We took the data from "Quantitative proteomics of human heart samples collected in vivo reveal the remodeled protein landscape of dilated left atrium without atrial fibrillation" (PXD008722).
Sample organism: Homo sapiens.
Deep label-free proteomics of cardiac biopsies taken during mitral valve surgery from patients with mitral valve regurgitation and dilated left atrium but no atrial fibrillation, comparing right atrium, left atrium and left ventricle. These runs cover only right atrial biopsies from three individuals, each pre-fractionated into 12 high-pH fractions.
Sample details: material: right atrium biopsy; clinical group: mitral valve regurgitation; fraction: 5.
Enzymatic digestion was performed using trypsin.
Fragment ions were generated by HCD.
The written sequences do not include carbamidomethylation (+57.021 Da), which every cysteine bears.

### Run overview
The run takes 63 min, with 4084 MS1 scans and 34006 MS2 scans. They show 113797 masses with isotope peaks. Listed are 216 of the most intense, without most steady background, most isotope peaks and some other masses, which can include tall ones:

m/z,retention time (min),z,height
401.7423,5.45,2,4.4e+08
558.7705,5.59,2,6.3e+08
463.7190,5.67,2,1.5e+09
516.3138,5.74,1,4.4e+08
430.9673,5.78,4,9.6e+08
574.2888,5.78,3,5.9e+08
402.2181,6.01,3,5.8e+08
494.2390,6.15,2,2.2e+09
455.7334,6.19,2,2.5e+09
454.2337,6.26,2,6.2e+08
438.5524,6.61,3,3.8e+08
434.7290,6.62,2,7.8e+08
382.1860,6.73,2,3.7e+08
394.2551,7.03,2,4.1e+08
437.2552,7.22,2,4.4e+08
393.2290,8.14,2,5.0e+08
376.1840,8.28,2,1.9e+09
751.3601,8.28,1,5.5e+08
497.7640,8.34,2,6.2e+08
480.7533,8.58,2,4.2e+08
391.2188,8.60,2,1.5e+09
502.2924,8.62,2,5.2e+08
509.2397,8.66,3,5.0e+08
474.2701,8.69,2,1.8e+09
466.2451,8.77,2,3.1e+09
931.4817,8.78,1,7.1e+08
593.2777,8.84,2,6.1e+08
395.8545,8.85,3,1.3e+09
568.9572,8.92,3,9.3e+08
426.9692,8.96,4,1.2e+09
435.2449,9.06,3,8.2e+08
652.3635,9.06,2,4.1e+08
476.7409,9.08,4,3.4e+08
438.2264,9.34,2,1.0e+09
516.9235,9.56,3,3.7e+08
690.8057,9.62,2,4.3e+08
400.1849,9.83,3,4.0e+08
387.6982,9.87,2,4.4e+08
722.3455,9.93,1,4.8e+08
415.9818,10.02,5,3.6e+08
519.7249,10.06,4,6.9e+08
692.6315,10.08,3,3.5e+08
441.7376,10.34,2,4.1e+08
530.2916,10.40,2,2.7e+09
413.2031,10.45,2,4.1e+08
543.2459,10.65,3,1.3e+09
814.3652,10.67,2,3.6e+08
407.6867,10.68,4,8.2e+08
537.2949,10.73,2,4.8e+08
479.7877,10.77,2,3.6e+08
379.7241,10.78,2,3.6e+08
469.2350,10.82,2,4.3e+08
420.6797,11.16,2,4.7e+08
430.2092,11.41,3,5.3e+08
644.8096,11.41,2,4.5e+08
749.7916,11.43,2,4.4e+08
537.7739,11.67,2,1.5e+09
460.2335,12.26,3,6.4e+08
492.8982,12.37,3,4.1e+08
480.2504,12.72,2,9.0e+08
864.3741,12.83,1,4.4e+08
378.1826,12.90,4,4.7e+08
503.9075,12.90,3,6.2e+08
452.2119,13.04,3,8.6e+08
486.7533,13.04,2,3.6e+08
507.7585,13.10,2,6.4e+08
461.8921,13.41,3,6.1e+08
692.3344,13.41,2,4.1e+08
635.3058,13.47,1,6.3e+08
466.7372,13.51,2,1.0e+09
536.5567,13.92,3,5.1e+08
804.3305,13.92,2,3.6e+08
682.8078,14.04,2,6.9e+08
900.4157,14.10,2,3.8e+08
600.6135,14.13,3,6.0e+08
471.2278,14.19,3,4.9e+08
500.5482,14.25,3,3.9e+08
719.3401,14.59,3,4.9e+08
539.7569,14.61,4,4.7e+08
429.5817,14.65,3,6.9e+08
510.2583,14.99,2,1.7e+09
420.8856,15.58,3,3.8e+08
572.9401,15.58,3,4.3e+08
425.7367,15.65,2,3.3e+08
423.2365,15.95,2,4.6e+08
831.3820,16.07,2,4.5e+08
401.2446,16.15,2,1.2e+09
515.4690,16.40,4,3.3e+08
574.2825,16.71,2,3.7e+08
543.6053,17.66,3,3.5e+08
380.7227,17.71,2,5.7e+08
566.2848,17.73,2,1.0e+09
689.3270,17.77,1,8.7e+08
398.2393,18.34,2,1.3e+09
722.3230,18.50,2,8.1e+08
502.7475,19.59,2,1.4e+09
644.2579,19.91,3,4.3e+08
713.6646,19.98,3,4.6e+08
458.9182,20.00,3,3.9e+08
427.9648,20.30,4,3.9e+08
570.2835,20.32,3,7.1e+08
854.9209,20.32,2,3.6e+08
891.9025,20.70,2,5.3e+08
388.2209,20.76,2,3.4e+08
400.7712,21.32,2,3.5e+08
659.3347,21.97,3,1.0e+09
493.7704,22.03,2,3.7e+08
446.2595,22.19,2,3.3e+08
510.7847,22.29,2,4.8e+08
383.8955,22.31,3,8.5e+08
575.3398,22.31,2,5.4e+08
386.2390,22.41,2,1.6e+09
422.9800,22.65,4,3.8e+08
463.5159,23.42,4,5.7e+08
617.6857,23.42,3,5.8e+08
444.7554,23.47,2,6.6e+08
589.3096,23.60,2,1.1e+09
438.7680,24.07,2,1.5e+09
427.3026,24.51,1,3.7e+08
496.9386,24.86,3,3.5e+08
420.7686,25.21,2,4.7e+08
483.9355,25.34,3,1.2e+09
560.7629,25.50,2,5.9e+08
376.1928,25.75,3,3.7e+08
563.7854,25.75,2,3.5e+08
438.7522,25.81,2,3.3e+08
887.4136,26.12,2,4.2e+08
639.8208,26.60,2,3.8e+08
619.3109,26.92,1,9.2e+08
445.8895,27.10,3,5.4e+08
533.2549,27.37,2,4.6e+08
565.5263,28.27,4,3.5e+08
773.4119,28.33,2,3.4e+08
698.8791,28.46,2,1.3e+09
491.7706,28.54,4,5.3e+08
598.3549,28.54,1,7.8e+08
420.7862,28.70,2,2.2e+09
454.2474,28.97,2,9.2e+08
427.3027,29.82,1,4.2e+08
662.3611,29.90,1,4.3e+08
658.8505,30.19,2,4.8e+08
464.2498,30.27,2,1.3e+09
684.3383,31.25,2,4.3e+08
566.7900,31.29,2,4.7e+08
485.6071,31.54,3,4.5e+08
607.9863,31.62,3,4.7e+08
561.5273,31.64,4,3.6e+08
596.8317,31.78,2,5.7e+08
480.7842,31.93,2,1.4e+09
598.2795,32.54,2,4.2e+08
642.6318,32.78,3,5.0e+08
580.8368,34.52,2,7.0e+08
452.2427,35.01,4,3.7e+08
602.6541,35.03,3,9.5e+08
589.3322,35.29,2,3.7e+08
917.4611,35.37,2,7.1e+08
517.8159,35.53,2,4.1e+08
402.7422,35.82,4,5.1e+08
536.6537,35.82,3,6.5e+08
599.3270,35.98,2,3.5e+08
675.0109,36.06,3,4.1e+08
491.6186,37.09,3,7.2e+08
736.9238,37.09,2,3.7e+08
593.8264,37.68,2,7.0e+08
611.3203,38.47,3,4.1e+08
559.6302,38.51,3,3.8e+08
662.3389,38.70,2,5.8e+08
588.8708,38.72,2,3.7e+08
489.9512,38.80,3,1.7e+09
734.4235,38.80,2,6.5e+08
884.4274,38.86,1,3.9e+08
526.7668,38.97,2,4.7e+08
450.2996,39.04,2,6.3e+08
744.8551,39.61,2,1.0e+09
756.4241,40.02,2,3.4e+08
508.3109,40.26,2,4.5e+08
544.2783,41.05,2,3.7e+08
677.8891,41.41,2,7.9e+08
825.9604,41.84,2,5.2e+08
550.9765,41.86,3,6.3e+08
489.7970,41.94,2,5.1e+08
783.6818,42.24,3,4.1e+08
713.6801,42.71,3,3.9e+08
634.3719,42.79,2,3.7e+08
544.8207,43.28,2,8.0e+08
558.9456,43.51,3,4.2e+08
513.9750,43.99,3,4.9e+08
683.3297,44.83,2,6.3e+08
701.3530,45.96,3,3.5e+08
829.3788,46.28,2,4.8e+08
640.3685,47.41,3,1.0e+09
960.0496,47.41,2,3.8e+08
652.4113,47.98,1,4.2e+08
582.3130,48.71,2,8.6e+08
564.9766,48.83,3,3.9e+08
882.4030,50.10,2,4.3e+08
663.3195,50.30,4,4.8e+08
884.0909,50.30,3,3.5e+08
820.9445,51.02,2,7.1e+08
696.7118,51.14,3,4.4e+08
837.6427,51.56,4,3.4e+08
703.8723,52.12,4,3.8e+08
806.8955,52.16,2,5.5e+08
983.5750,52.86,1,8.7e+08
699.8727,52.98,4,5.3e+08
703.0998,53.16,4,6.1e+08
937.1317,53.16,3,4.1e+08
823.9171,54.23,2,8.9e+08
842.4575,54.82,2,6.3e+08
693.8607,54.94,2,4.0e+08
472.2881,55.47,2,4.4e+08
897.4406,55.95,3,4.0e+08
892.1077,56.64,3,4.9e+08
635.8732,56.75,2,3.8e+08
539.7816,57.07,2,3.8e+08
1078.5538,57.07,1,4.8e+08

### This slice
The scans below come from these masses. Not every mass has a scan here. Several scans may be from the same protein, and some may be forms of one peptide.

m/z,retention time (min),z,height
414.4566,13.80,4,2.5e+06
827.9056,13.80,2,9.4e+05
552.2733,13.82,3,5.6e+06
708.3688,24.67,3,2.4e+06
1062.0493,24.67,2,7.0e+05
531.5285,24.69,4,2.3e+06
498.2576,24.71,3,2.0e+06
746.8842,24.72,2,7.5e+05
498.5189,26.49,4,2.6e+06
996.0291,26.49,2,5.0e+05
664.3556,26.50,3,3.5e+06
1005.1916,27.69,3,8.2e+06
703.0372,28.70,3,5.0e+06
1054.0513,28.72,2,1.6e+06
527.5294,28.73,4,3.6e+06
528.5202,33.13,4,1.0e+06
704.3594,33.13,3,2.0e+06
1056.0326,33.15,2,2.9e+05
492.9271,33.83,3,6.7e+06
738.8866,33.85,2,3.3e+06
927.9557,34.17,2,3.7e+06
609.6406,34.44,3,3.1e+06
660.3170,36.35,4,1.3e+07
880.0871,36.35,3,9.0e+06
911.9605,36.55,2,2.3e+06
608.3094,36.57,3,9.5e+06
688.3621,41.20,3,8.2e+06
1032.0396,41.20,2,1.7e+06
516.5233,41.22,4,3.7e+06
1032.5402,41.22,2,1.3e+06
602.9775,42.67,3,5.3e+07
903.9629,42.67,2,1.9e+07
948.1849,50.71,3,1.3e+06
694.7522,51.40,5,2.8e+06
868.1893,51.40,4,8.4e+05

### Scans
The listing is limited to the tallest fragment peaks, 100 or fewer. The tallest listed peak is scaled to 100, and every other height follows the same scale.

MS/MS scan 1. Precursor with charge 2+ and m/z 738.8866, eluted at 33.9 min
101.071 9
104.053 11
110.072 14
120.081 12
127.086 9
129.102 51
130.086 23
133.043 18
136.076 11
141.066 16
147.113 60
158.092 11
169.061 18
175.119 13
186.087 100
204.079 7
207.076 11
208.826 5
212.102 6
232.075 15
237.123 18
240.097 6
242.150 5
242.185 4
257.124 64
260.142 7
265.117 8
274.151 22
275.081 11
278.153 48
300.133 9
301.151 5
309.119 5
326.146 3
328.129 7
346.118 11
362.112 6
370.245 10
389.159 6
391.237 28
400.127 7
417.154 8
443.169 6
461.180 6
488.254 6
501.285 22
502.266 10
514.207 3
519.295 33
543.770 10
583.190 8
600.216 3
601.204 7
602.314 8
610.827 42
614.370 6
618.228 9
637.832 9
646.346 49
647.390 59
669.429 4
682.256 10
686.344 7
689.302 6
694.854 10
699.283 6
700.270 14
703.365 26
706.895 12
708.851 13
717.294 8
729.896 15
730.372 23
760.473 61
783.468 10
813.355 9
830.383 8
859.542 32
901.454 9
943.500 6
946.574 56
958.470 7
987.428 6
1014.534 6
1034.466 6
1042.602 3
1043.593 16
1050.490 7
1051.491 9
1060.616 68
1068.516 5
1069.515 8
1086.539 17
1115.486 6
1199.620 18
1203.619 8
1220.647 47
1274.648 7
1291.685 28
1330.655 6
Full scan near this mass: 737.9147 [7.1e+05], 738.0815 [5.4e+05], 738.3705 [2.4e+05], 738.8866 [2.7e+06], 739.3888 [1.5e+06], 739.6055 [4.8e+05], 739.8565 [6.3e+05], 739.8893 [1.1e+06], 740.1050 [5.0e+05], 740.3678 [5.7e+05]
Candidates:
  ANACNSVIKQLMK [0.99]
Peak labels: 101.071 is immonium Q; 104.053 is immonium M; 129.102 is y1-H2O; 130.086 is y1-NH3; 133.043 is immonium C(cam); 147.113 is y1; 158.092 is a2; 169.061 is b2-NH3; 186.087 is b2; 204.079 is internal-AC-CO; 232.075 is internal-AC; 240.097 is b3-NH3; 242.150 is internal-QL; 242.185 is internal-IK; 257.124 is b3; 260.142 is y2-H2O; 275.081 is internal-CN; 278.153 is y2; 301.151 is internal-NSV; 346.118 is internal-NAC; 362.112 is internal-CNS; 370.245 is internal-IKQ; 389.159 is a4; 391.237 is y3; 400.127 is b4-NH3; 417.154 is b4; 461.180 is internal-CNSV; 501.285 is y4-H2O; 502.266 is y4-NH3; 519.295 is y4; 543.770 is b10 2+; 600.216 is b6-H2O; 601.204 is b6-NH3; 602.314 is y10-NH3 2+; 610.827 is y10 2+; 618.228 is b6; 637.832 is y11-NH3 2+; 646.346 is y11 2+; 647.390 is y5; 689.302 is a7; 694.854 is y12-NH3 2+; 699.283 is b7-H2O; 700.270 is b7-NH3; 703.365 is y12 2+; 717.294 is b7; 730.372 is p-NH3 2+; 760.473 is y6; 813.355 is b8-NH3; 830.383 is b8; 859.542 is y7; 946.574 is y8; 958.470 is b9; 1042.602 is y9-H2O; 1043.593 is y9-NH3; 1060.616 is y9; 1068.516 is b10-H2O; 1069.515 is b10-NH3; 1086.539 is b10; 1199.620 is b11; 1203.619 is y10-NH3; 1220.647 is y10; 1274.648 is y11-NH3; 1291.685 is y11; 1330.655 is b12

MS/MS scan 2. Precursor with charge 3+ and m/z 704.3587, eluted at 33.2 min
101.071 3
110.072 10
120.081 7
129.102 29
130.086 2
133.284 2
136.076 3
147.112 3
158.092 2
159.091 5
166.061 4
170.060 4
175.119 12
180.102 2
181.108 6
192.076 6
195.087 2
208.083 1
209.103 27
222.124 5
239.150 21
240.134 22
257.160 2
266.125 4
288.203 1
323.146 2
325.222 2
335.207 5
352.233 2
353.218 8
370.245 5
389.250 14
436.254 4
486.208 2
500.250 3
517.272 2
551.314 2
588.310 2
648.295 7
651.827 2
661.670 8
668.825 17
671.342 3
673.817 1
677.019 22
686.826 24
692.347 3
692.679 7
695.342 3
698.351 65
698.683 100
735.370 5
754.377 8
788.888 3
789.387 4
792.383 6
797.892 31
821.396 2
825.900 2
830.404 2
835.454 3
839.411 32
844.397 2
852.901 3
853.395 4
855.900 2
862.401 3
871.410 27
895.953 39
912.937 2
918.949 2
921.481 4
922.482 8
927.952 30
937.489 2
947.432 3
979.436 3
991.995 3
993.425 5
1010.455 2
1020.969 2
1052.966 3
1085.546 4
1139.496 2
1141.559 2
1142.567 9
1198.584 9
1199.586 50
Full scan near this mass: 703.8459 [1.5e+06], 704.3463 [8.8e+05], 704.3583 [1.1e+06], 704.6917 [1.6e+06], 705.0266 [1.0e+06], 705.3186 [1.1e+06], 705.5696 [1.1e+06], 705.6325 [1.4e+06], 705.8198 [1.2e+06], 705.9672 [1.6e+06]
Candidates:
  QKIM[Oxidation]SVIREW[Dioxidation]GSGSDTLR [0.90]
Peak labels: 101.071 is a1; 120.081 is b2-H2O 2+; 158.092 is y1-NH3; 159.091 is immonium W; 175.119 is y1; 239.150 is b2-H2O; 240.134 is b2-NH3; 257.160 is b2; 288.203 is y2; 352.233 is b3-H2O; 353.218 is b3-NH3; 370.245 is b3; 389.250 is y3; 500.250 is b4-NH3; 517.272 is b4; 551.314 is b9 2+; 648.295 is y11 2+; 651.827 is b10-NH3 2+; 661.670 is y17 3+; 698.351 is p-H2O 3+; 698.683 is p-NH3 3+; 735.370 is y7; 754.377 is y13 2+; 788.888 is y14-H2O 2+; 789.387 is y14-NH3 2+; 792.383 is y8; 797.892 is y14 2+; 839.411 is y15-CH4SO 2+; 852.901 is b15-H2O 2+; 853.395 is b15-NH3 2+; 862.401 is y15-H2O 2+; 871.410 is y15 2+; 895.953 is y16-CH4SO 2+; 918.949 is y16-H2O 2+; 927.952 is y16 2+; 991.995 is y17 2+; 993.425 is y9-NH3; 1010.455 is y9; 1139.496 is y10

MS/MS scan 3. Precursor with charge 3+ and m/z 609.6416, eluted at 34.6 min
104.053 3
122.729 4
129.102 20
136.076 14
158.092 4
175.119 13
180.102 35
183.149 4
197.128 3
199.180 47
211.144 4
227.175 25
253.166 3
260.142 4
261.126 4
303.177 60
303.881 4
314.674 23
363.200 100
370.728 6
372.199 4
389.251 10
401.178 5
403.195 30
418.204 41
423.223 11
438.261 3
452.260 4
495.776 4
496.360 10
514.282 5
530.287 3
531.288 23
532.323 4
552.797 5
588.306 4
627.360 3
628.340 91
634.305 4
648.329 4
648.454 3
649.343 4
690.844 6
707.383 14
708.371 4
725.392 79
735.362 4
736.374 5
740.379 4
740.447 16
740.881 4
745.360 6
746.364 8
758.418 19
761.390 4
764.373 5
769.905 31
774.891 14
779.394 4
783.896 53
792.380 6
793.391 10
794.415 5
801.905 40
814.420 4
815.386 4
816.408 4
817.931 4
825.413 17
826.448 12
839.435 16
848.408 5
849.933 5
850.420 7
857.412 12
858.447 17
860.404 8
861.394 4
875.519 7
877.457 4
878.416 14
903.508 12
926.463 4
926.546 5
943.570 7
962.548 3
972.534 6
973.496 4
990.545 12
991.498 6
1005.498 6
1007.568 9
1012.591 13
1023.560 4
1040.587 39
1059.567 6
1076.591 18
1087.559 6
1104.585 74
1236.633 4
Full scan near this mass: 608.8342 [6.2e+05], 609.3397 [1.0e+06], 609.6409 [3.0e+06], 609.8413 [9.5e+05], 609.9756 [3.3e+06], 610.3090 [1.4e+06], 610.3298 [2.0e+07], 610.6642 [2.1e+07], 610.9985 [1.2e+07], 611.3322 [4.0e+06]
Candidates:
  IM[Oxidation]SVIREW[Trp->Kynurenin]GSGSDTLR [0.40]
Peak labels: 104.053 is immonium M; 158.092 is y1-NH3; 175.119 is y1; 197.128 is b2-CH4SO; 261.126 is b2; 389.251 is y3; 588.306 is p-CH4SO 3+; 634.305 is y11 2+; 648.329 is y6; 690.844 is y12 2+; 735.362 is y7; 740.379 is y13 2+; 740.881 is y13 2+ 13C; 774.891 is y14-H2O 2+; 783.896 is y14 2+; 792.380 is y8; 825.413 is y15-CH4SO 2+; 848.408 is y15-H2O 2+; 857.412 is y15 2+

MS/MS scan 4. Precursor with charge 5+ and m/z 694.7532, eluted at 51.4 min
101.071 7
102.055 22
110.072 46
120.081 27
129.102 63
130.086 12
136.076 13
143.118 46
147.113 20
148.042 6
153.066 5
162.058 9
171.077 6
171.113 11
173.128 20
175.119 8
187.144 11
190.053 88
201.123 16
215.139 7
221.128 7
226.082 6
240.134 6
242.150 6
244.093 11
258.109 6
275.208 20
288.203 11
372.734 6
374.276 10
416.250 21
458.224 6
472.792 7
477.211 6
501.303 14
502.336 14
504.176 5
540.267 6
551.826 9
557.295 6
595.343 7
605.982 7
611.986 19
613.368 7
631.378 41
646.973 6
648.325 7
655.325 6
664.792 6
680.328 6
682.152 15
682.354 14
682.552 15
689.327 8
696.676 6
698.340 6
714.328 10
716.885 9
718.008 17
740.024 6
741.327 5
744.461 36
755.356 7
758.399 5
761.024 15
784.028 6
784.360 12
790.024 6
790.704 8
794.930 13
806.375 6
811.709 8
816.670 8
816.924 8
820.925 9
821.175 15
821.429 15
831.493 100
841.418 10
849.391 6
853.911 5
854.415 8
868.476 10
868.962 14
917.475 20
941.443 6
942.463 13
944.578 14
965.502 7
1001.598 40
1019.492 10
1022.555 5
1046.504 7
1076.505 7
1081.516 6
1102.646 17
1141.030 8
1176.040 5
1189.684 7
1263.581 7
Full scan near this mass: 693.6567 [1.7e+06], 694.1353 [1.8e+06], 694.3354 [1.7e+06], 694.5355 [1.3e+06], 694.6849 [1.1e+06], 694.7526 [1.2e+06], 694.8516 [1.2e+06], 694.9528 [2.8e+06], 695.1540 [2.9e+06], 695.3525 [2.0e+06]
Candidates:
  [Acetyl]-M[Oxidation]ENAHTKTVEEVLGHFGVNESTGLSLEQVKK [0.99]
Peak labels: 101.071 is immonium Q; 102.055 is immonium E; 110.072 is immonium H; 120.081 is immonium F; 129.102 is y1-H2O; 130.086 is y1-NH3; 143.118 is internal-LG-CO; 147.113 is y1; 162.058 is a1; 171.113 is internal-LG; 173.128 is internal-TV-CO; 190.053 is b1; 201.123 is internal-TV; 226.082 is internal-EN-H2O; 244.093 is internal-EN; 258.109 is internal-EQ; 275.208 is y2; 372.734 is y6 2+; 374.276 is y3; 416.250 is y7 2+; 458.224 is internal-SLEQ; 472.792 is y8 2+; 477.211 is b8-H2O 2+; 501.303 is y9 2+; 502.336 is y4; 504.176 is b4; 551.826 is y10 2+; 595.343 is y11 2+; 613.368 is y5-H2O; 631.378 is y5; 646.973 is b17 3+; 664.792 is b11 2+; 714.328 is b12 2+; 716.885 is y13 2+; 718.008 is b19 3+; 744.461 is y6; 761.024 is b20 3+; 794.930 is y15 2+; 806.375 is b7-CH4SO; 831.493 is y7; 941.443 is b16 2+; 944.578 is y8; 965.502 is y18 2+; 1001.598 is y9; 1019.492 is b18 2+; 1076.505 is b19 2+; 1102.646 is y10; 1141.030 is b20 2+; 1176.040 is b21-NH3 2+; 1189.684 is y11; 1263.581 is b23 2+

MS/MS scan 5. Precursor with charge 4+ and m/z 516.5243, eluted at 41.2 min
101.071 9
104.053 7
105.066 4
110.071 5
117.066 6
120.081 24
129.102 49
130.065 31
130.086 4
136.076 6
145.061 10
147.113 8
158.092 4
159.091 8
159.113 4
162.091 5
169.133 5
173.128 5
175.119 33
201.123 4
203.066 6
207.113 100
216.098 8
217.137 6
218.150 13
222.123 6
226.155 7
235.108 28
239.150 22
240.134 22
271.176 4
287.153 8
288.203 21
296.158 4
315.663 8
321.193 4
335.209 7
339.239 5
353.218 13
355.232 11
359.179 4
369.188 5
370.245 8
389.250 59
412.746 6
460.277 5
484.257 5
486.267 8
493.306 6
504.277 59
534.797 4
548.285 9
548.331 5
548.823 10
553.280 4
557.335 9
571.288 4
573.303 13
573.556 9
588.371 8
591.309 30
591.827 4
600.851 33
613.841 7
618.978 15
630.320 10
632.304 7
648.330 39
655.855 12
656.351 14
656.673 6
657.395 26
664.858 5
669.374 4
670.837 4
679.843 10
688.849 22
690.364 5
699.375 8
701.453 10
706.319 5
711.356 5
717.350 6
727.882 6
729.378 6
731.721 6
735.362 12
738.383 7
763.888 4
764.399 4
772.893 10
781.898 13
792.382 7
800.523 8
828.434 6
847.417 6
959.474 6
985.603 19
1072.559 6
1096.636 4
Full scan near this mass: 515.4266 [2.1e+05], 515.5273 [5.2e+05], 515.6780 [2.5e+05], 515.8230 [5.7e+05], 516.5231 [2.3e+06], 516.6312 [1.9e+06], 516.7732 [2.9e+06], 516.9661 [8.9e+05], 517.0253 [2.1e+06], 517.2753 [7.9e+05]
Compared with scan 2, this peptide measures about 47.99 Da lighter. Recurring here: scan 2's b3, y1, y2, y3, y7 and y8. Moved by the same mass, divided by the ion's charge: scan 2's y15 2+ to 847.417.
Candidates:
  QKIMSVIREWGSGSDTLR [0.99]
Peak labels: 101.071 is a1; 104.053 is immonium M; 117.066 is internal-GS-CO; 120.081 is b2-H2O 2+; 145.061 is internal-GS; 158.092 is y1-NH3; 159.091 is immonium W; 175.119 is y1; 203.066 is internal-SD; 239.150 is b2-H2O; 240.134 is b2-NH3; 271.176 is y2-NH3; 287.153 is y5-H2O 2+; 288.203 is y2; 296.158 is y5 2+; 315.663 is y6-H2O 2+; 353.218 is b3-NH3; 359.179 is y7-H2O 2+; 370.245 is b3; 389.250 is y3; 484.257 is b4-NH3; 486.267 is y4-H2O; 504.277 is y4; 534.797 is b9-NH3 2+; 571.288 is b5-NH3; 573.303 is y5-H2O; 591.309 is y5; 630.320 is b17 3+; 632.304 is y11 2+; 648.330 is y6; 655.855 is b11-H2O 2+; 656.351 is b11-NH3 2+; 664.858 is b11 2+; 669.374 is b6-H2O; 679.843 is y12-H2O 2+; 688.849 is y12 2+; 699.375 is b12-H2O 2+; 717.350 is y7-H2O; 727.882 is b13-H2O 2+; 729.378 is y13-H2O 2+; 735.362 is y7; 738.383 is y13 2+; 772.893 is y14-H2O 2+; 781.898 is y14 2+; 792.382 is y8; 847.417 is y15 2+
Another precursor seems to contribute: SFLSQGQVLKLEAK, 3+, precursor 516.63. Ions: 147.113 is y1; 218.150 is y2; 235.108 is b2; 460.277 is y4; 588.371 is y5; 701.453 is y6; 800.523 is y7; 985.603 is y9

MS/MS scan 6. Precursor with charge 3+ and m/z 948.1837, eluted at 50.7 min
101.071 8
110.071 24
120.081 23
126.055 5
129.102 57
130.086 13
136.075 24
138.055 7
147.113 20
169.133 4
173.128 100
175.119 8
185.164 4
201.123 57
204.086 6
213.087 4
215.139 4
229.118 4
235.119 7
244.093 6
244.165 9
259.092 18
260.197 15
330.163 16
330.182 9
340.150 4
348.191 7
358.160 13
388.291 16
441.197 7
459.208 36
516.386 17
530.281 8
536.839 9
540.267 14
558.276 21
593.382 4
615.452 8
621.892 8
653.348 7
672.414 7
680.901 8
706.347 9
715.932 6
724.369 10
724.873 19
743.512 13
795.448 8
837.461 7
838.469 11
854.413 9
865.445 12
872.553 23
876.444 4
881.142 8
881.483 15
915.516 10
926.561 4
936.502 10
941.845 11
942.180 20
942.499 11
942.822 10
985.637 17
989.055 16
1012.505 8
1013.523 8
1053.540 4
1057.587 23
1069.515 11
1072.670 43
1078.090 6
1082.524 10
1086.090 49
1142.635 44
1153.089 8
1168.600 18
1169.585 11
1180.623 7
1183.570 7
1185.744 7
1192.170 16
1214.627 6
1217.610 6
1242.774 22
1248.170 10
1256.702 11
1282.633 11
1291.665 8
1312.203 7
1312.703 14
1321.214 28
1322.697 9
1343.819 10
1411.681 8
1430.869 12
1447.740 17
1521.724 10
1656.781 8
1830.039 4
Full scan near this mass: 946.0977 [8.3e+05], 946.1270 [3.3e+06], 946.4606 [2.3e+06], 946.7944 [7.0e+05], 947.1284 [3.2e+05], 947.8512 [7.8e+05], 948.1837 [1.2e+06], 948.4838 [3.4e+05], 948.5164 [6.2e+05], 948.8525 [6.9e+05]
Candidates:
  TVEEVLGHFGVNESTGLSLEQVKKLK picked at isotope +1 [0.99]
Peak labels: 101.071 is immonium Q; 110.071 is immonium H; 120.081 is immonium F; 129.102 is y1-H2O; 130.086 is y1-NH3; 147.113 is y1; 173.128 is a2; 201.123 is b2; 229.118 is internal-VE; 244.093 is internal-NE; 259.092 is internal-EE; 260.197 is y2; 330.163 is b3; 340.150 is internal-VEE-H2O; 358.160 is internal-VEE; 388.291 is y3; 441.197 is b4-H2O; 459.208 is b4; 516.386 is y4; 530.281 is a5; 536.839 is y9 2+; 540.267 is b5-H2O; 558.276 is b5; 593.382 is y10 2+; 615.452 is y5; 621.892 is y11 2+; 653.348 is b6-H2O; 672.414 is y12 2+; 706.347 is b13 2+; 715.932 is y13 2+; 743.512 is y6; 865.445 is b8; 872.553 is y7; 876.444 is b17-H2O 2+; 881.142 is y24 3+; 881.483 is y24 3+ 13C; 915.516 is y17 2+; 941.845 is p-H2O 3+; 942.180 is p-NH3 3+; 985.637 is y8; 989.055 is y18 2+; 1012.505 is b9; 1057.587 is y19 2+; 1072.670 is y9; 1086.090 is y20 2+; 1142.635 is y21 2+; 1168.600 is b11; 1185.744 is y10; 1192.170 is y22 2+; 1242.774 is y11; 1248.170 is y23-NH3 2+; 1256.702 is y23 2+; 1282.633 is b12; 1291.665 is b24 2+; 1312.203 is y24-H2O 2+; 1312.703 is y24-NH3 2+; 1321.214 is y24 2+; 1343.819 is y12; 1411.681 is b13; 1430.869 is y13; 1656.781 is b16; 1830.039 is y17

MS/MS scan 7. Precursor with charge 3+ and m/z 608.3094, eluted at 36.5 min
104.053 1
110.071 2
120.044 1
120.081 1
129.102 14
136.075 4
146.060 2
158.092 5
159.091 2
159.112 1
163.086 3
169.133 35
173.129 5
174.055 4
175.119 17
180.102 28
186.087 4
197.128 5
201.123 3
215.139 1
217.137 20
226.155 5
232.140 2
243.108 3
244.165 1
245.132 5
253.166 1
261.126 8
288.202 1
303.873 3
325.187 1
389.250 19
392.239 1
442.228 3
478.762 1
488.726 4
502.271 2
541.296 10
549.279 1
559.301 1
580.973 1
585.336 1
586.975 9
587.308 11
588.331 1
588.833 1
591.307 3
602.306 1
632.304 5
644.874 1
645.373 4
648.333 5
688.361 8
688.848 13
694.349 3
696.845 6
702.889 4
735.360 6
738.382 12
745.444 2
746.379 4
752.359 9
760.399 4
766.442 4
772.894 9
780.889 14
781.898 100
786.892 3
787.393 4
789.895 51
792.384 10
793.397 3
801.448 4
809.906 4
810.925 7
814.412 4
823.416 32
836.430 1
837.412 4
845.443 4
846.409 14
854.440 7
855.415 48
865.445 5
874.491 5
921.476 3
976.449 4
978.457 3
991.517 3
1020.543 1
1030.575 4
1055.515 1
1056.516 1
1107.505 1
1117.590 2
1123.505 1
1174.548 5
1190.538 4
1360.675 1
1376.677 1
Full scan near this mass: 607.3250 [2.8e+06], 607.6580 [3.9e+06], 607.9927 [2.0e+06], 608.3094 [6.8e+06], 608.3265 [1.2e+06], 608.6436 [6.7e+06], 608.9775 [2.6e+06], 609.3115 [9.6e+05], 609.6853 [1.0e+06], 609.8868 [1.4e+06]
Against scan 5, this peptide measures about 240.16 Da lighter. Shared peaks include scan 5's y5, y6, y7, y8, y11 2+, y12 2+, y13 2+ and y14 2+.
Candidates:
  IM[Oxidation]SVIREWGSGSDTLR [0.99]
Peak labels: 104.053 is immonium M; 158.092 is y1-NH3; 159.091 is immonium W; 175.119 is y1; 197.128 is b2-CH4SO; 261.126 is b2; 288.202 is y2; 389.250 is y3; 586.975 is p-CH4SO 3+; 587.308 is p-CH4SO 3+ 13C; 591.307 is y5; 602.306 is p-H2O 3+; 632.304 is y11 2+; 648.333 is y6; 688.848 is y12 2+; 735.360 is y7; 738.382 is y13 2+; 772.894 is y14-H2O 2+; 781.898 is y14 2+; 792.384 is y8; 823.416 is y15-CH4SO 2+; 846.409 is y15-H2O 2+; 855.415 is y15 2+; 978.457 is y9; 1107.505 is y10; 1376.677 is y12

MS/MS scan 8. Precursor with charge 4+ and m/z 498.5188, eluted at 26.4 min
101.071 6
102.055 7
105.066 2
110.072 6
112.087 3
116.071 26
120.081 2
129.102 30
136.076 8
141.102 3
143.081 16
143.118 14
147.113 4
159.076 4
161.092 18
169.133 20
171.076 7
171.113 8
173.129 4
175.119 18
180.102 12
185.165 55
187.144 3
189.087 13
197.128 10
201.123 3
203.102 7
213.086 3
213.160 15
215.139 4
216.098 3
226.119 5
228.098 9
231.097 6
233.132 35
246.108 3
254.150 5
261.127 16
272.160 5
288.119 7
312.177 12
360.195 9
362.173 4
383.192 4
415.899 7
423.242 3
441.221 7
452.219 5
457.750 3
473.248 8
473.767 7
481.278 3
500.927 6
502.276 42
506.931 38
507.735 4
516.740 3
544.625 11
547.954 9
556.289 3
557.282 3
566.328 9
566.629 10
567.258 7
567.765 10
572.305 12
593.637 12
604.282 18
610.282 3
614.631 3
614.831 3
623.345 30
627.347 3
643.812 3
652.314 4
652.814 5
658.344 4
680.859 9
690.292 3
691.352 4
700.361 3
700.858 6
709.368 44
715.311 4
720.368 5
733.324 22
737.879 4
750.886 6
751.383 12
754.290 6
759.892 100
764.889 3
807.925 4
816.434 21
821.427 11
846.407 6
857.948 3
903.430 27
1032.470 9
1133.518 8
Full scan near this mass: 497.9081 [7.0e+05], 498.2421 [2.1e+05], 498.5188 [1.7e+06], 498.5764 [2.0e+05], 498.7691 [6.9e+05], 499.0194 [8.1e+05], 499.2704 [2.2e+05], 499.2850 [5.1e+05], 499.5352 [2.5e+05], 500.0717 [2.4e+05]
Candidates:
  VIM[Oxidation]ITGDNKGTAVAICRR [0.99]
Peak labels: 112.087 is immonium R-NH3; 143.118 is internal-AV-CO; 159.076 is internal-TG; 171.113 is internal-AV; 175.119 is y1; 185.165 is a2; 187.144 is internal-IT-CO; 197.128 is internal-IT-H2O; 213.160 is b2; 215.139 is internal-IT; 233.132 is internal-IM[Oxidation]-CO; 254.150 is internal-ITG-H2O; 261.127 is internal-IM[Oxidation]; 272.160 is internal-ITG; 360.195 is b3; 362.173 is internal-M[Oxidation]IT; 415.899 is y11 3+; 423.242 is y7 2+; 473.248 is y13 3+; 473.767 is y8 2+; 502.276 is y9 2+; 506.931 is y14 3+; 544.625 is y15 3+; 566.328 is y10 2+; 593.637 is y16 3+; 614.831 is y11-NH3 2+; 623.345 is y11 2+; 658.344 is y5-NH3; 680.859 is y12 2+; 700.361 is y13-H2O 2+; 700.858 is y13-NH3 2+; 709.368 is y13 2+; 750.886 is y14-H2O 2+; 751.383 is y14-NH3 2+; 759.892 is y14 2+; 807.925 is y15-NH3 2+; 816.434 is y15 2+

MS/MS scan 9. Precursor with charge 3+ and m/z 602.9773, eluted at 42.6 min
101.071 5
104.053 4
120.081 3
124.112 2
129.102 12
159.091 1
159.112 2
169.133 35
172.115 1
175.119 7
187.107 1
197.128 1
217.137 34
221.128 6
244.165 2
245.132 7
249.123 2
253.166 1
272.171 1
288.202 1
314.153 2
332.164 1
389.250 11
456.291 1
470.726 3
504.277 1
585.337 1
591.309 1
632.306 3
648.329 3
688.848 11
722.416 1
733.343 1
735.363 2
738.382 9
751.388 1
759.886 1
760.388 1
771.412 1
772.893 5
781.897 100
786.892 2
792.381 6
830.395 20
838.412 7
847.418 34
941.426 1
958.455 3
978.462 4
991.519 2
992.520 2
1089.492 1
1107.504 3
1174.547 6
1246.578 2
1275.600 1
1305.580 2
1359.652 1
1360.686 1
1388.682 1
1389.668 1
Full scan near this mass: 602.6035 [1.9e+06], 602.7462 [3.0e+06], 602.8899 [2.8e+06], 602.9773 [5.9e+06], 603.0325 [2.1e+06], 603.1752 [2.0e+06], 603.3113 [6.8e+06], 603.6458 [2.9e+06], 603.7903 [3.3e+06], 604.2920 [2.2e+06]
Against scan 7, this peptide measures about 16.00 Da lighter. Shared peaks include scan 7's y7, y8, y9, y10, y11 2+, y12 2+, y13 2+ and y14 2+. Moved by the same mass, divided by the ion's charge: that scan's b2 to 245.132, y15 2+ to 847.418.
Candidates:
  IMSVIREWGSGSDTLR [0.99]
Peak labels: 104.053 is immonium M; 159.091 is immonium W; 159.112 is internal-SV-CO; 175.119 is y1; 187.107 is internal-SV; 217.137 is a2; 245.132 is b2; 288.202 is y2; 314.153 is b3-H2O; 332.164 is b3; 389.250 is y3; 456.291 is internal-SVIR; 504.277 is y4; 591.309 is y5; 632.306 is y11 2+; 648.329 is y6; 688.848 is y12 2+; 735.363 is y7; 738.382 is y13 2+; 772.893 is y14-H2O 2+; 781.897 is y14 2+; 792.381 is y8; 838.412 is y15-H2O 2+; 847.418 is y15 2+; 978.462 is y9; 1089.492 is y10-H2O; 1107.504 is y10; 1246.578 is y11-NH3; 1359.652 is y12-NH3

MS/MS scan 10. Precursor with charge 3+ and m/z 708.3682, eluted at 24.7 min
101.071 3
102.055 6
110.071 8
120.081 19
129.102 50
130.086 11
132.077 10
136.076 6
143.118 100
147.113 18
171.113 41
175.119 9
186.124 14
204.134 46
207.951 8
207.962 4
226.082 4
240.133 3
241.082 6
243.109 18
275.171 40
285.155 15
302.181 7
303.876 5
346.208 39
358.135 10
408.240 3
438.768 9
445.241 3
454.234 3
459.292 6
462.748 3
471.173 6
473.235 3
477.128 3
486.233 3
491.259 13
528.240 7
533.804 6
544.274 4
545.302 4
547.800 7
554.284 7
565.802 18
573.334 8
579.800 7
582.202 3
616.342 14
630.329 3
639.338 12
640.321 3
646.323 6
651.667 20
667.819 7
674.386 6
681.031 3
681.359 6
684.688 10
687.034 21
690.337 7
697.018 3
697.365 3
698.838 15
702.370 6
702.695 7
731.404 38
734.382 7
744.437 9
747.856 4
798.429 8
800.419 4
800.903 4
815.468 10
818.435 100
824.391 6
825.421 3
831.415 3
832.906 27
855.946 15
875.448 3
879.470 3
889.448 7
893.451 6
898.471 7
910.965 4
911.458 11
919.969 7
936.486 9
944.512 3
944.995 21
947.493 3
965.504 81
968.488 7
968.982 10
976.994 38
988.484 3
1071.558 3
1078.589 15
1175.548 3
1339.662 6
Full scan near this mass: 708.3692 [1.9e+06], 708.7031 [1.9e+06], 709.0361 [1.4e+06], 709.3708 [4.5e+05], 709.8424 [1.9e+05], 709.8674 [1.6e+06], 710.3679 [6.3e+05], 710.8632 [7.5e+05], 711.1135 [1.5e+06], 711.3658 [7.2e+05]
Candidates:
  AVNQDKKNM[Oxidation]LFSGTNIAAGK [0.99]
Peak labels: 101.071 is immonium Q; 120.081 is immonium F; 129.102 is y1-H2O; 130.086 is y1-NH3; 143.118 is a2; 147.113 is y1; 171.113 is b2; 186.124 is y2-H2O; 204.134 is y2; 243.109 is internal-NQ; 275.171 is y3; 285.155 is b3; 346.208 is y4; 358.135 is internal-NQD; 459.292 is y5; 486.233 is internal-NQDK; 528.240 is b5; 573.334 is y6; 579.800 is b10 2+; 651.667 is y18 3+; 674.386 is y7; 684.688 is y19 3+; 687.034 is p-CH4SO 3+; 702.370 is p-H2O 3+; 702.695 is p-NH3 3+; 731.404 is y8; 734.382 is y14 2+; 798.429 is y15 2+; 800.419 is y9-H2O; 818.435 is y9; 824.391 is b15-NH3 2+; 832.906 is b15 2+; 855.946 is y16 2+; 889.448 is b16 2+; 898.471 is b8; 910.965 is y17-H2O 2+; 911.458 is y17-NH3 2+; 919.969 is y17 2+; 944.995 is y18-CH4SO 2+; 947.493 is y10-H2O; 965.504 is y10; 968.488 is y18-NH3 2+; 968.982 is y18-NH3 2+ 13C; 976.994 is y18 2+; 1078.589 is y11; 1339.662 is y13

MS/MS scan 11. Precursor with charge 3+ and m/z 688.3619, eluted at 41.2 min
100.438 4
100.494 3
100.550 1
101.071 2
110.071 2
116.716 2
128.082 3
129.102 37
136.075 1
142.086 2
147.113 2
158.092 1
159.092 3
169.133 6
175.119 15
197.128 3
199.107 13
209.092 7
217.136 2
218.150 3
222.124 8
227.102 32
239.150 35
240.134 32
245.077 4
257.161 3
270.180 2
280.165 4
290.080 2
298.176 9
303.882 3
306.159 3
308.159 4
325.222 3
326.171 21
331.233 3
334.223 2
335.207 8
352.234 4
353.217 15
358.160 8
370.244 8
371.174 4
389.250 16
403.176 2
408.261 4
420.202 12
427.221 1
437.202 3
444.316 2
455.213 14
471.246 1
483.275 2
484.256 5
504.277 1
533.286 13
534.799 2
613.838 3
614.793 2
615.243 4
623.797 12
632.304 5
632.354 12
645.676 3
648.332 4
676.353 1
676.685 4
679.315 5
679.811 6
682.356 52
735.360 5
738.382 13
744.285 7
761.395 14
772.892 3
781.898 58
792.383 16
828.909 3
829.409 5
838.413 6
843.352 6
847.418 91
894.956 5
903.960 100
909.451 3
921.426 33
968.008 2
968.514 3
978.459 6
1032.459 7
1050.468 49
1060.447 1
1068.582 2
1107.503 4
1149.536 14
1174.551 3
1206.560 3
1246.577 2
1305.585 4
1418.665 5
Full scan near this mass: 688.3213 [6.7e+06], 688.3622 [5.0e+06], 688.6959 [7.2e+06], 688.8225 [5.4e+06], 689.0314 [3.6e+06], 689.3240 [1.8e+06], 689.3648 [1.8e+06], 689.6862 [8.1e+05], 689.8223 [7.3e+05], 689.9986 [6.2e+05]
Same neutral mass as scan 5, at another charge and at about the same time. Shared peaks include that scan's y4, y6, y7, y8, y11 2+, y13 2+, y14 2+ and y15 2+.
Candidates:
  QKIMSVIREWGSGSDTLR [0.99]
Peak labels: 101.071 is a1; 158.092 is y1-NH3; 159.092 is immonium W; 175.119 is y1; 239.150 is b2-H2O; 240.134 is b2-NH3; 257.161 is b2; 352.234 is b3-H2O; 353.217 is b3-NH3; 370.244 is b3; 389.250 is y3; 483.275 is b4-H2O; 484.256 is b4-NH3; 504.277 is y4; 534.799 is b9-NH3 2+; 623.797 is y11-NH3 2+; 632.304 is y11 2+; 645.676 is y17 3+; 648.332 is y6; 682.356 is p-H2O 3+; 735.360 is y7; 738.382 is y13 2+; 772.892 is y14-H2O 2+; 781.898 is y14 2+; 792.383 is y8; 828.909 is b15-H2O 2+; 829.409 is b15-NH3 2+; 838.413 is y15-H2O 2+; 847.418 is y15 2+; 894.956 is y16-H2O 2+; 903.960 is y16 2+; 968.008 is y17 2+; 968.514 is y17 2+ 13C; 978.459 is y9; 1068.582 is b9-NH3; 1107.503 is y10; 1246.577 is y11-NH3

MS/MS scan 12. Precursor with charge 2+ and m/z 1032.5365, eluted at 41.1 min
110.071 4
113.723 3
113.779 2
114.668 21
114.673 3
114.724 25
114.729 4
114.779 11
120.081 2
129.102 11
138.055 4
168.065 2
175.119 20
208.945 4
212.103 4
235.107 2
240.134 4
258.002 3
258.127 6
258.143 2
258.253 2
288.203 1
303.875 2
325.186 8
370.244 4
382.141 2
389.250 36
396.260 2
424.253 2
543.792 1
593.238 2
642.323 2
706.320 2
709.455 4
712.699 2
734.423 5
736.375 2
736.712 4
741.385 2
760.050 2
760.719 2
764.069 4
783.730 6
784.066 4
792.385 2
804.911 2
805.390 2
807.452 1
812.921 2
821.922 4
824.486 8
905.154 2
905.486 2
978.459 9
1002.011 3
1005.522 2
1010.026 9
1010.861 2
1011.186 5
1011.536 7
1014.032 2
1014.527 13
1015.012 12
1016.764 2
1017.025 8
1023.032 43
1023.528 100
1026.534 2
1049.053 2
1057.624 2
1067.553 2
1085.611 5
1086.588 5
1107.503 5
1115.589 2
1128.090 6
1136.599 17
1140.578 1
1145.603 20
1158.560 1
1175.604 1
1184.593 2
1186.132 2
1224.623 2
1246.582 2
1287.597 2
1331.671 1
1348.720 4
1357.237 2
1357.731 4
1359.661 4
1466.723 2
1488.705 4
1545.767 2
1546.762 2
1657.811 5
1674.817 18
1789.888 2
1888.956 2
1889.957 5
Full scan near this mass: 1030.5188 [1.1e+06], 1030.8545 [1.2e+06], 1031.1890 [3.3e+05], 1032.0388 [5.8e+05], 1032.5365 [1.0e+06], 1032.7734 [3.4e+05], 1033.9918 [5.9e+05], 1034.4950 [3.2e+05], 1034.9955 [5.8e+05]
Candidates:
  QKIMSVIREWGSGSDTLR picked at isotope +1 [0.85]
Peak labels: 175.119 is y1; 240.134 is b2-NH3; 288.203 is y2; 370.244 is b3; 389.250 is y3; 792.385 is y8; 978.459 is y9; 1023.032 is p-H2O 2+; 1023.528 is p-NH3 2+; 1085.611 is b9; 1107.503 is y10; 1246.582 is y11-NH3; 1359.661 is y12-NH3; 1545.767 is y14-NH3; 1546.762 is y14-NH3 13C; 1657.811 is b15-NH3; 1674.817 is b15; 1789.888 is y16-NH3; 1888.956 is b17; 1889.957 is b17 13C

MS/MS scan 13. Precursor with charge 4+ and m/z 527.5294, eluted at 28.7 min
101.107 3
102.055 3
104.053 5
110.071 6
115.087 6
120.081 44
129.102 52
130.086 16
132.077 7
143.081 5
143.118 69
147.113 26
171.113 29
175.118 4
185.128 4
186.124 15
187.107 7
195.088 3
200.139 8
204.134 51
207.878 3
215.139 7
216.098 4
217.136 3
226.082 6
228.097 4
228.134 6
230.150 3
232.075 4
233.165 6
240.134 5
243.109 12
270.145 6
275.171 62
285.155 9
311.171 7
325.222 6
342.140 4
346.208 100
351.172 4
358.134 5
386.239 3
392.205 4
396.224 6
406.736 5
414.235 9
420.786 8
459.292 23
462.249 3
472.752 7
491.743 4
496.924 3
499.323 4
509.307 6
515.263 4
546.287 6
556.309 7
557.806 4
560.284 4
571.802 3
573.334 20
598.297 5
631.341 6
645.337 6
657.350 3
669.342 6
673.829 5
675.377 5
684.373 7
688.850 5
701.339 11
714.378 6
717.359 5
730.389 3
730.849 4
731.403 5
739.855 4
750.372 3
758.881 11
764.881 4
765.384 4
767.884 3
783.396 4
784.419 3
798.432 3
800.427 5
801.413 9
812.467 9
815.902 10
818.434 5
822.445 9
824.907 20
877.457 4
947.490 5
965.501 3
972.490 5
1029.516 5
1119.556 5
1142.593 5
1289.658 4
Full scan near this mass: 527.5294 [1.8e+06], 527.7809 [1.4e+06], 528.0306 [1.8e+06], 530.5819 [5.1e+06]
Against scan 10, this peptide measures about 15.99 Da lighter. The peaks in common include scan 10's y2, y3, y4, y5, y6, y8, y9 and y10. Moved by the same mass, divided by the ion's charge: scan 10's b10 2+ to 571.802, b15 2+ to 824.907.
Candidates:
  AVNQDKKNMLFSGTNIAAGK [0.99]
Peak labels: 101.107 is immonium K; 104.053 is immonium M; 115.087 is internal-AA-CO; 120.081 is immonium F; 129.102 is y1-H2O; 130.086 is y1-NH3; 143.081 is internal-AA; 143.118 is a2; 147.113 is y1; 171.113 is b2; 185.128 is internal-IA; 186.124 is y2-H2O; 187.107 is y2-NH3; 200.139 is internal-NI-CO; 204.134 is y2; 216.098 is internal-TN; 228.134 is internal-NI; 230.150 is y5 2+; 243.109 is internal-NQ; 275.171 is y3; 285.155 is b3; 346.208 is y4; 358.134 is internal-NQD; 459.292 is y5; 515.263 is b9 2+; 556.309 is y6-NH3; 571.802 is b10 2+; 573.334 is y6; 645.337 is b11 2+; 657.350 is y7-NH3; 688.850 is b12 2+; 714.378 is y8-NH3; 717.359 is b13 2+; 731.403 is y8; 758.881 is b14-H2O 2+; 767.884 is b14 2+; 800.427 is y9-H2O; 801.413 is y9-NH3; 815.902 is b15-H2O 2+; 818.434 is y9; 824.907 is b15 2+; 947.490 is y10-H2O; 965.501 is y10; 972.490 is b19-NH3 2+; 1029.516 is b9; 1142.593 is b10; 1289.658 is b11

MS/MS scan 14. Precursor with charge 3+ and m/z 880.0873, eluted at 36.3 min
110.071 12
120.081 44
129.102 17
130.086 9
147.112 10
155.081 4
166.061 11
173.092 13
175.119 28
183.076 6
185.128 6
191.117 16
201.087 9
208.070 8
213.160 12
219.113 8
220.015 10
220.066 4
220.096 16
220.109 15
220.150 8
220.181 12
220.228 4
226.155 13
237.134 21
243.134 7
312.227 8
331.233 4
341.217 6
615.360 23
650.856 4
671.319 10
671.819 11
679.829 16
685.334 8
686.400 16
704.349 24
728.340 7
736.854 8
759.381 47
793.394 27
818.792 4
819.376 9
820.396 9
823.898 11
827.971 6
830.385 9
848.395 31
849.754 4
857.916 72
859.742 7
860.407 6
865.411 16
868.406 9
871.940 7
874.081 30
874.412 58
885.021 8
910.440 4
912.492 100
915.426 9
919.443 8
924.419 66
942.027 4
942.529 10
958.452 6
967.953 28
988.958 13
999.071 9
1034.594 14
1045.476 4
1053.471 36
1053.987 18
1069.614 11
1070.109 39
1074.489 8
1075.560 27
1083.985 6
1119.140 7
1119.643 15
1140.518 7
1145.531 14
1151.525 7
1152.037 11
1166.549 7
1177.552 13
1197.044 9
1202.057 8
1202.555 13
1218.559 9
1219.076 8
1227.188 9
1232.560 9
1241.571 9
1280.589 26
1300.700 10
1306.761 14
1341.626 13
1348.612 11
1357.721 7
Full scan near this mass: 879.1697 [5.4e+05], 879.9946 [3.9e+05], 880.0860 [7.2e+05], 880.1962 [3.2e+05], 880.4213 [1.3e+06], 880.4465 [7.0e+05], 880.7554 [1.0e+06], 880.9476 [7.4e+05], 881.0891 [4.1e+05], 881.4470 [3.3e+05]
Candidates:
  AFTGREFDELNPSAQRDACLNAR [0.99]
Peak labels: 120.081 is immonium F; 175.119 is y1; 191.117 is a2; 219.113 is b2; 243.134 is internal-EL; 671.319 is y12-NH3 2+; 671.819 is y12-NH3 2+ 13C; 679.829 is y12 2+; 704.349 is y6; 728.340 is y13-NH3 2+; 736.854 is y13 2+; 793.394 is y14 2+; 819.376 is y7; 857.916 is y15 2+; 874.081 is p-H2O 3+; 874.412 is p-NH3 3+; 910.440 is b16 2+; 915.426 is y16 2+; 924.419 is b8; 958.452 is y8-NH3; 967.953 is b17 2+; 988.958 is y17 2+; 1053.471 is b9; 1074.489 is b19-H2O 2+; 1151.525 is y20-NH3 2+; 1152.037 is y20-NH3 2+ 13C; 1166.549 is b10; 1197.044 is b21 2+; 1202.057 is y21-NH3 2+; 1202.555 is y21-NH3 2+ 13C; 1232.560 is b22 2+; 1280.589 is b11; 1341.626 is y12-NH3

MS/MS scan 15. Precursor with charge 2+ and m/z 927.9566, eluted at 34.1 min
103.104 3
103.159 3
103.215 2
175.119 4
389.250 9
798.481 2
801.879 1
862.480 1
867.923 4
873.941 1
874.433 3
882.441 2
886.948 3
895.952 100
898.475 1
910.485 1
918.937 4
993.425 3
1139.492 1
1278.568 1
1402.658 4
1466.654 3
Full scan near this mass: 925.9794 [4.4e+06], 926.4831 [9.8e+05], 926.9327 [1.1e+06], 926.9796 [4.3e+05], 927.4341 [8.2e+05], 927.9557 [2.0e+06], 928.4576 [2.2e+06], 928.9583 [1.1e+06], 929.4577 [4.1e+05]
Candidates:
  IM[Oxidation]SVIREW[Dioxidation]GSGSDTLR [0.35]
Peak labels: 175.119 is y1; 389.250 is y3; 895.952 is p-CH4SO 2+; 918.937 is p-H2O 2+; 993.425 is y9-NH3; 1139.492 is y10; 1278.568 is y11-NH3; 1402.658 is b13-CH4SO; 1466.654 is b13

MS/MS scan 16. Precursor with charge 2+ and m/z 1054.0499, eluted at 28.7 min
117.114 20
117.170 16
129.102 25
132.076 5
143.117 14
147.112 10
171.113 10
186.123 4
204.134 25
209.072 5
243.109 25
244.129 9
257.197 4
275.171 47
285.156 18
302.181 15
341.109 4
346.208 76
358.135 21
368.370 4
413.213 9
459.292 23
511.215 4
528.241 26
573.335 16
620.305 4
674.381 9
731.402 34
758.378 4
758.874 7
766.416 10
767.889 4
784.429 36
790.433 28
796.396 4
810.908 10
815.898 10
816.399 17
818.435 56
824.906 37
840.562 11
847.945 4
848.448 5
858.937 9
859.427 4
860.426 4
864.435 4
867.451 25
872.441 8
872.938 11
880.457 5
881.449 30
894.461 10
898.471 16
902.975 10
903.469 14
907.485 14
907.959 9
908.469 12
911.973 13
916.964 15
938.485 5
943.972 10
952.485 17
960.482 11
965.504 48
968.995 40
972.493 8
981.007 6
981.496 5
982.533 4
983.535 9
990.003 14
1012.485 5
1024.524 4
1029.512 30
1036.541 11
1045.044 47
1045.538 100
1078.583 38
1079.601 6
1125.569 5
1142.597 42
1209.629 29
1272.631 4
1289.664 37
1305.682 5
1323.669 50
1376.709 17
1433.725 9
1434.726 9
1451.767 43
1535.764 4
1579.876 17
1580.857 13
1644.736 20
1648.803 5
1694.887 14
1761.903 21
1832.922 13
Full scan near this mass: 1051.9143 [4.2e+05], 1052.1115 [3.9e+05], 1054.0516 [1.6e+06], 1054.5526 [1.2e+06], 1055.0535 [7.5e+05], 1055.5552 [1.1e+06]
Same neutral mass as scan 13, at another charge and at about the same time. Shared peaks include that scan's y2, y3, y4, y5, y6, y8, y9 and y10.
Candidates:
  AVNQDKKNMLFSGTNIAAGK [0.99]
Peak labels: 129.102 is y1-H2O; 143.117 is a2; 147.112 is y1; 171.113 is b2; 186.123 is y2-H2O; 204.134 is y2; 243.109 is internal-NQ; 244.129 is internal-DK; 257.197 is internal-KK; 275.171 is y3; 285.156 is b3; 346.208 is y4; 358.135 is internal-NQD; 413.213 is b4; 459.292 is y5; 511.215 is b5-NH3; 528.241 is b5; 573.335 is y6; 674.381 is y7; 731.402 is y8; 758.874 is b14-H2O 2+; 766.416 is b7-H2O; 767.889 is b14 2+; 784.429 is b7; 790.433 is y15 2+; 815.898 is b15-H2O 2+; 816.399 is b15-NH3 2+; 818.435 is y9; 824.906 is b15 2+; 847.945 is y16 2+; 848.448 is y16 2+ 13C; 872.441 is b16-H2O 2+; 872.938 is b16-NH3 2+; 880.457 is b8-H2O; 881.449 is b16 2+; 898.471 is b8; 902.975 is y17-H2O 2+; 903.469 is y17-NH3 2+; 907.959 is b17-H2O 2+; 908.469 is b17-H2O 2+ 13C; 911.973 is y17 2+; 916.964 is b17 2+; 943.972 is b18-NH3 2+; 952.485 is b18 2+; 960.482 is y18-NH3 2+; 965.504 is y10; 968.995 is y18 2+; 972.493 is b19-NH3 2+; 981.007 is b19 2+; 1012.485 is b9-NH3; 1029.512 is b9; 1045.044 is p-H2O 2+; 1045.538 is p-NH3 2+; 1078.583 is y11; 1125.569 is b10-NH3; 1142.597 is b10; 1209.629 is y12; 1272.631 is b11-NH3; 1289.664 is b11; 1323.669 is y13; 1376.709 is b12; 1433.725 is b13; 1434.726 is y14-NH3; 1451.767 is y14; 1648.803 is b15; 1694.887 is y16; 1761.903 is b16; 1832.922 is b17

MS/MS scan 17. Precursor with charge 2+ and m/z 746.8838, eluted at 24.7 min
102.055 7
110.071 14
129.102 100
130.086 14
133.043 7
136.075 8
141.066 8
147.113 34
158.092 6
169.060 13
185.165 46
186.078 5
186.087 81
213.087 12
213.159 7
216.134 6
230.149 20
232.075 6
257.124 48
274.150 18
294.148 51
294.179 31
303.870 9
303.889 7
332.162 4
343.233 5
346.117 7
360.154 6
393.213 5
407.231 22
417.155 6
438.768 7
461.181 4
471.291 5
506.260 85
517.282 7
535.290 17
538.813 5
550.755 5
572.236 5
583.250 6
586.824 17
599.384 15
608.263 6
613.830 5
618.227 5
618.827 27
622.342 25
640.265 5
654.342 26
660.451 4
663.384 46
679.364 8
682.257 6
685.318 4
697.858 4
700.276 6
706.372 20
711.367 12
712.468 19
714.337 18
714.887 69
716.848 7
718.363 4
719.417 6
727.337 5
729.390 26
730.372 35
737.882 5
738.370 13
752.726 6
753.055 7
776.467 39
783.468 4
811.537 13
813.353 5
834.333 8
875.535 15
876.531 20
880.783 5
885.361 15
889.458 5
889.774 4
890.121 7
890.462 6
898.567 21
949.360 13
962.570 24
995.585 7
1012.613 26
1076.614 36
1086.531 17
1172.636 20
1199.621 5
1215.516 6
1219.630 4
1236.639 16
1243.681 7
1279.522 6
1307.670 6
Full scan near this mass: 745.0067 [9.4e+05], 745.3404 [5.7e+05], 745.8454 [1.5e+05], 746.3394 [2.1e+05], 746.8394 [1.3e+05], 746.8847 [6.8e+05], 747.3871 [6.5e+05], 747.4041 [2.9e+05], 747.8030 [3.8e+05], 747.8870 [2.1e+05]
Compared with scan 1, the neutral mass is about 15.99 Da heavier. The peaks in common include scan 1's b2, b3, b4, b6, b10, b11 and y1. Moved by the same mass: that scan's y2 to 294.148, y3 to 407.231, y4 to 535.290, y5 to 663.384, y6 to 776.467.
Candidates:
  ANACNSVIKQLM[Oxidation]K [0.99]
Peak labels: 129.102 is y1-H2O; 130.086 is y1-NH3; 133.043 is immonium C(cam); 147.113 is y1; 158.092 is a2; 169.060 is b2-NH3; 186.087 is b2; 230.149 is y2-CH4SO; 257.124 is b3; 294.148 is y2; 343.233 is y3-CH4SO; 346.117 is internal-NAC; 407.231 is y3; 417.155 is b4; 461.181 is internal-CNSV; 471.291 is y4-CH4SO; 517.282 is y4-H2O; 535.290 is y4; 538.813 is y9 2+; 586.824 is y10-CH4SO 2+; 599.384 is y5-CH4SO; 618.227 is b6; 618.827 is y10 2+; 622.342 is y11-CH4SO 2+; 654.342 is y11 2+; 663.384 is y5; 679.364 is y12-CH4SO 2+; 700.276 is b7-NH3; 711.367 is y12 2+; 712.468 is y6-CH4SO; 714.887 is p-CH4SO 2+; 737.882 is p-H2O 2+; 738.370 is p-NH3 2+; 776.467 is y6; 811.537 is y7-CH4SO; 813.353 is b8-NH3; 875.535 is y7; 898.567 is y8-CH4SO; 962.570 is y8; 1012.613 is y9-CH4SO; 1076.614 is y9; 1086.531 is b10; 1172.636 is y10-CH4SO; 1199.621 is b11; 1236.639 is y10; 1243.681 is y11-CH4SO; 1307.670 is y11

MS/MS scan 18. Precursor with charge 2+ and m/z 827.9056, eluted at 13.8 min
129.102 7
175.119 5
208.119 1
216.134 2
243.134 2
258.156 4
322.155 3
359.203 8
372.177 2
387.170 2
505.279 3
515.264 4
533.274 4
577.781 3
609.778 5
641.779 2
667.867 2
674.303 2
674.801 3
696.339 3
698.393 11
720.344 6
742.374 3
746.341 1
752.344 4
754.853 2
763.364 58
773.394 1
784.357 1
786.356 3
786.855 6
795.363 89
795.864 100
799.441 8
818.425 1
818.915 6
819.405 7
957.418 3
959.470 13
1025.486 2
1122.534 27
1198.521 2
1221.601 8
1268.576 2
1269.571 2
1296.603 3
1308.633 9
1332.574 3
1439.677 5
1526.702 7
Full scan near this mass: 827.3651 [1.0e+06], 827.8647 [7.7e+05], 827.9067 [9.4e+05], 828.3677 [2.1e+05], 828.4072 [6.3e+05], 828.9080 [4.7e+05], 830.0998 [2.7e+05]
Candidates:
  KSMSVYCTPNKPSR [0.99]
Peak labels: 175.119 is y1; 216.134 is b2; 359.203 is y3; 505.279 is a5; 515.264 is b5-H2O; 533.274 is b5; 696.339 is b6; 698.393 is y6; 720.344 is y12 2+; 754.853 is y13-H2O 2+; 799.441 is y7; 957.418 is b8; 959.470 is y8; 1122.534 is y9; 1221.601 is y10; 1296.603 is b11; 1308.633 is y11; 1439.677 is y12; 1526.702 is y13

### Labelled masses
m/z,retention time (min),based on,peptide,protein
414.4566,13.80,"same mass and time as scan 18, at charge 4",KSMSVYCTPNKPSR,ATP2A2
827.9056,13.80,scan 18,KSMSVYCTPNKPSR,ATP2A2
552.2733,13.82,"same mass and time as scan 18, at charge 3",KSMSVYCTPNKPSR,ATP2A2
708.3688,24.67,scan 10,AVNQDKKNM[Oxidation]LFSGTNIAAGK,ATP2A2 (or a close relative)
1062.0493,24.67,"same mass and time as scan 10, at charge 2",AVNQDKKNM[Oxidation]LFSGTNIAAGK,ATP2A2 (or a close relative)
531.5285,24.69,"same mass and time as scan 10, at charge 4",AVNQDKKNM[Oxidation]LFSGTNIAAGK,ATP2A2 (or a close relative)
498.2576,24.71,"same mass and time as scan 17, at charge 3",ANACNSVIKQLM[Oxidation]K,ATP2A2
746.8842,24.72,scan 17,ANACNSVIKQLM[Oxidation]K,ATP2A2
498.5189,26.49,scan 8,VIM[Oxidation]ITGDNKGTAVAICRR,ATP2A2
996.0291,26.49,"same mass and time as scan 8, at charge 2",VIM[Oxidation]ITGDNKGTAVAICRR,ATP2A2
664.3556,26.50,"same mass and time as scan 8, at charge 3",VIM[Oxidation]ITGDNKGTAVAICRR,ATP2A2
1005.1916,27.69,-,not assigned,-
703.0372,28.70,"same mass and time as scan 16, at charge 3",AVNQDKKNMLFSGTNIAAGK,ATP2A2 (or a close relative)
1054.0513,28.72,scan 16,AVNQDKKNMLFSGTNIAAGK,ATP2A2 (or a close relative)
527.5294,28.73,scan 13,AVNQDKKNMLFSGTNIAAGK,ATP2A2 (or a close relative)
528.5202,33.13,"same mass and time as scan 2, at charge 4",QKIM[Oxidation]SVIREW[Dioxidation]GSGSDTLR,ATP2A2
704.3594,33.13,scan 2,QKIM[Oxidation]SVIREW[Dioxidation]GSGSDTLR,ATP2A2
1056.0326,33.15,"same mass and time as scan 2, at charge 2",QKIM[Oxidation]SVIREW[Dioxidation]GSGSDTLR,ATP2A2
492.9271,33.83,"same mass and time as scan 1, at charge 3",ANACNSVIKQLMK,ATP2A2
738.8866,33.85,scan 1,ANACNSVIKQLMK,ATP2A2
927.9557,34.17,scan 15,IM[Oxidation]SVIREW[Dioxidation]GSGSDTLR (only a guess),"ATP2A2, if the peptide is right"
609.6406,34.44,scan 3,IM[Oxidation]SVIREW[Trp->Kynurenin]GSGSDTLR (only a guess),"ATP2A2, if the peptide is right"
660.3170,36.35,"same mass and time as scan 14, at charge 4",AFTGREFDELNPSAQRDACLNAR,ATP2A2
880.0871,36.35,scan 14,AFTGREFDELNPSAQRDACLNAR,ATP2A2
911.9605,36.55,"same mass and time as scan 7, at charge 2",IM[Oxidation]SVIREWGSGSDTLR,ATP2A2
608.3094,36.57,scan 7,IM[Oxidation]SVIREWGSGSDTLR,ATP2A2
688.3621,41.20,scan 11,QKIMSVIREWGSGSDTLR,ATP2A2
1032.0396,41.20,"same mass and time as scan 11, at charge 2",QKIMSVIREWGSGSDTLR,ATP2A2
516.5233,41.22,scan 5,QKIMSVIREWGSGSDTLR,ATP2A2
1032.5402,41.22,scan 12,QKIMSVIREWGSGSDTLR picked at isotope +1,ATP2A2
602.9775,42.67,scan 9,IMSVIREWGSGSDTLR,ATP2A2
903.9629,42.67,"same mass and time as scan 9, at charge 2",IMSVIREWGSGSDTLR,ATP2A2
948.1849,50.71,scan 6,TVEEVLGHFGVNESTGLSLEQVKKLK picked at isotope +1,ATP2A2
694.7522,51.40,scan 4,[Acetyl]-M[Oxidation]ENAHTKTVEEVLGHFGVNESTGLSLEQVKK,ATP2A2
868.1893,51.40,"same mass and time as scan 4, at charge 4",[Acetyl]-M[Oxidation]ENAHTKTVEEVLGHFGVNESTGLSLEQVKK,ATP2A2

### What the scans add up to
- Scans 1, 2, 4, 5, 6, 7, 8, 9, 10, 11, 12, 13, 14, 16, 17 and 18: 9 peptides of Sarcoplasmic/endoplasmic reticulum calcium ATPase 2 (ATP2A2, P16615). These scans cover residues 1-33, 199-218, 468-480, 492-505, 542-559, 620-637 and 651-673 of its 1042 residues. 1 of the peptides could also come from a close relative. Scans 3 and 15 may belong here too.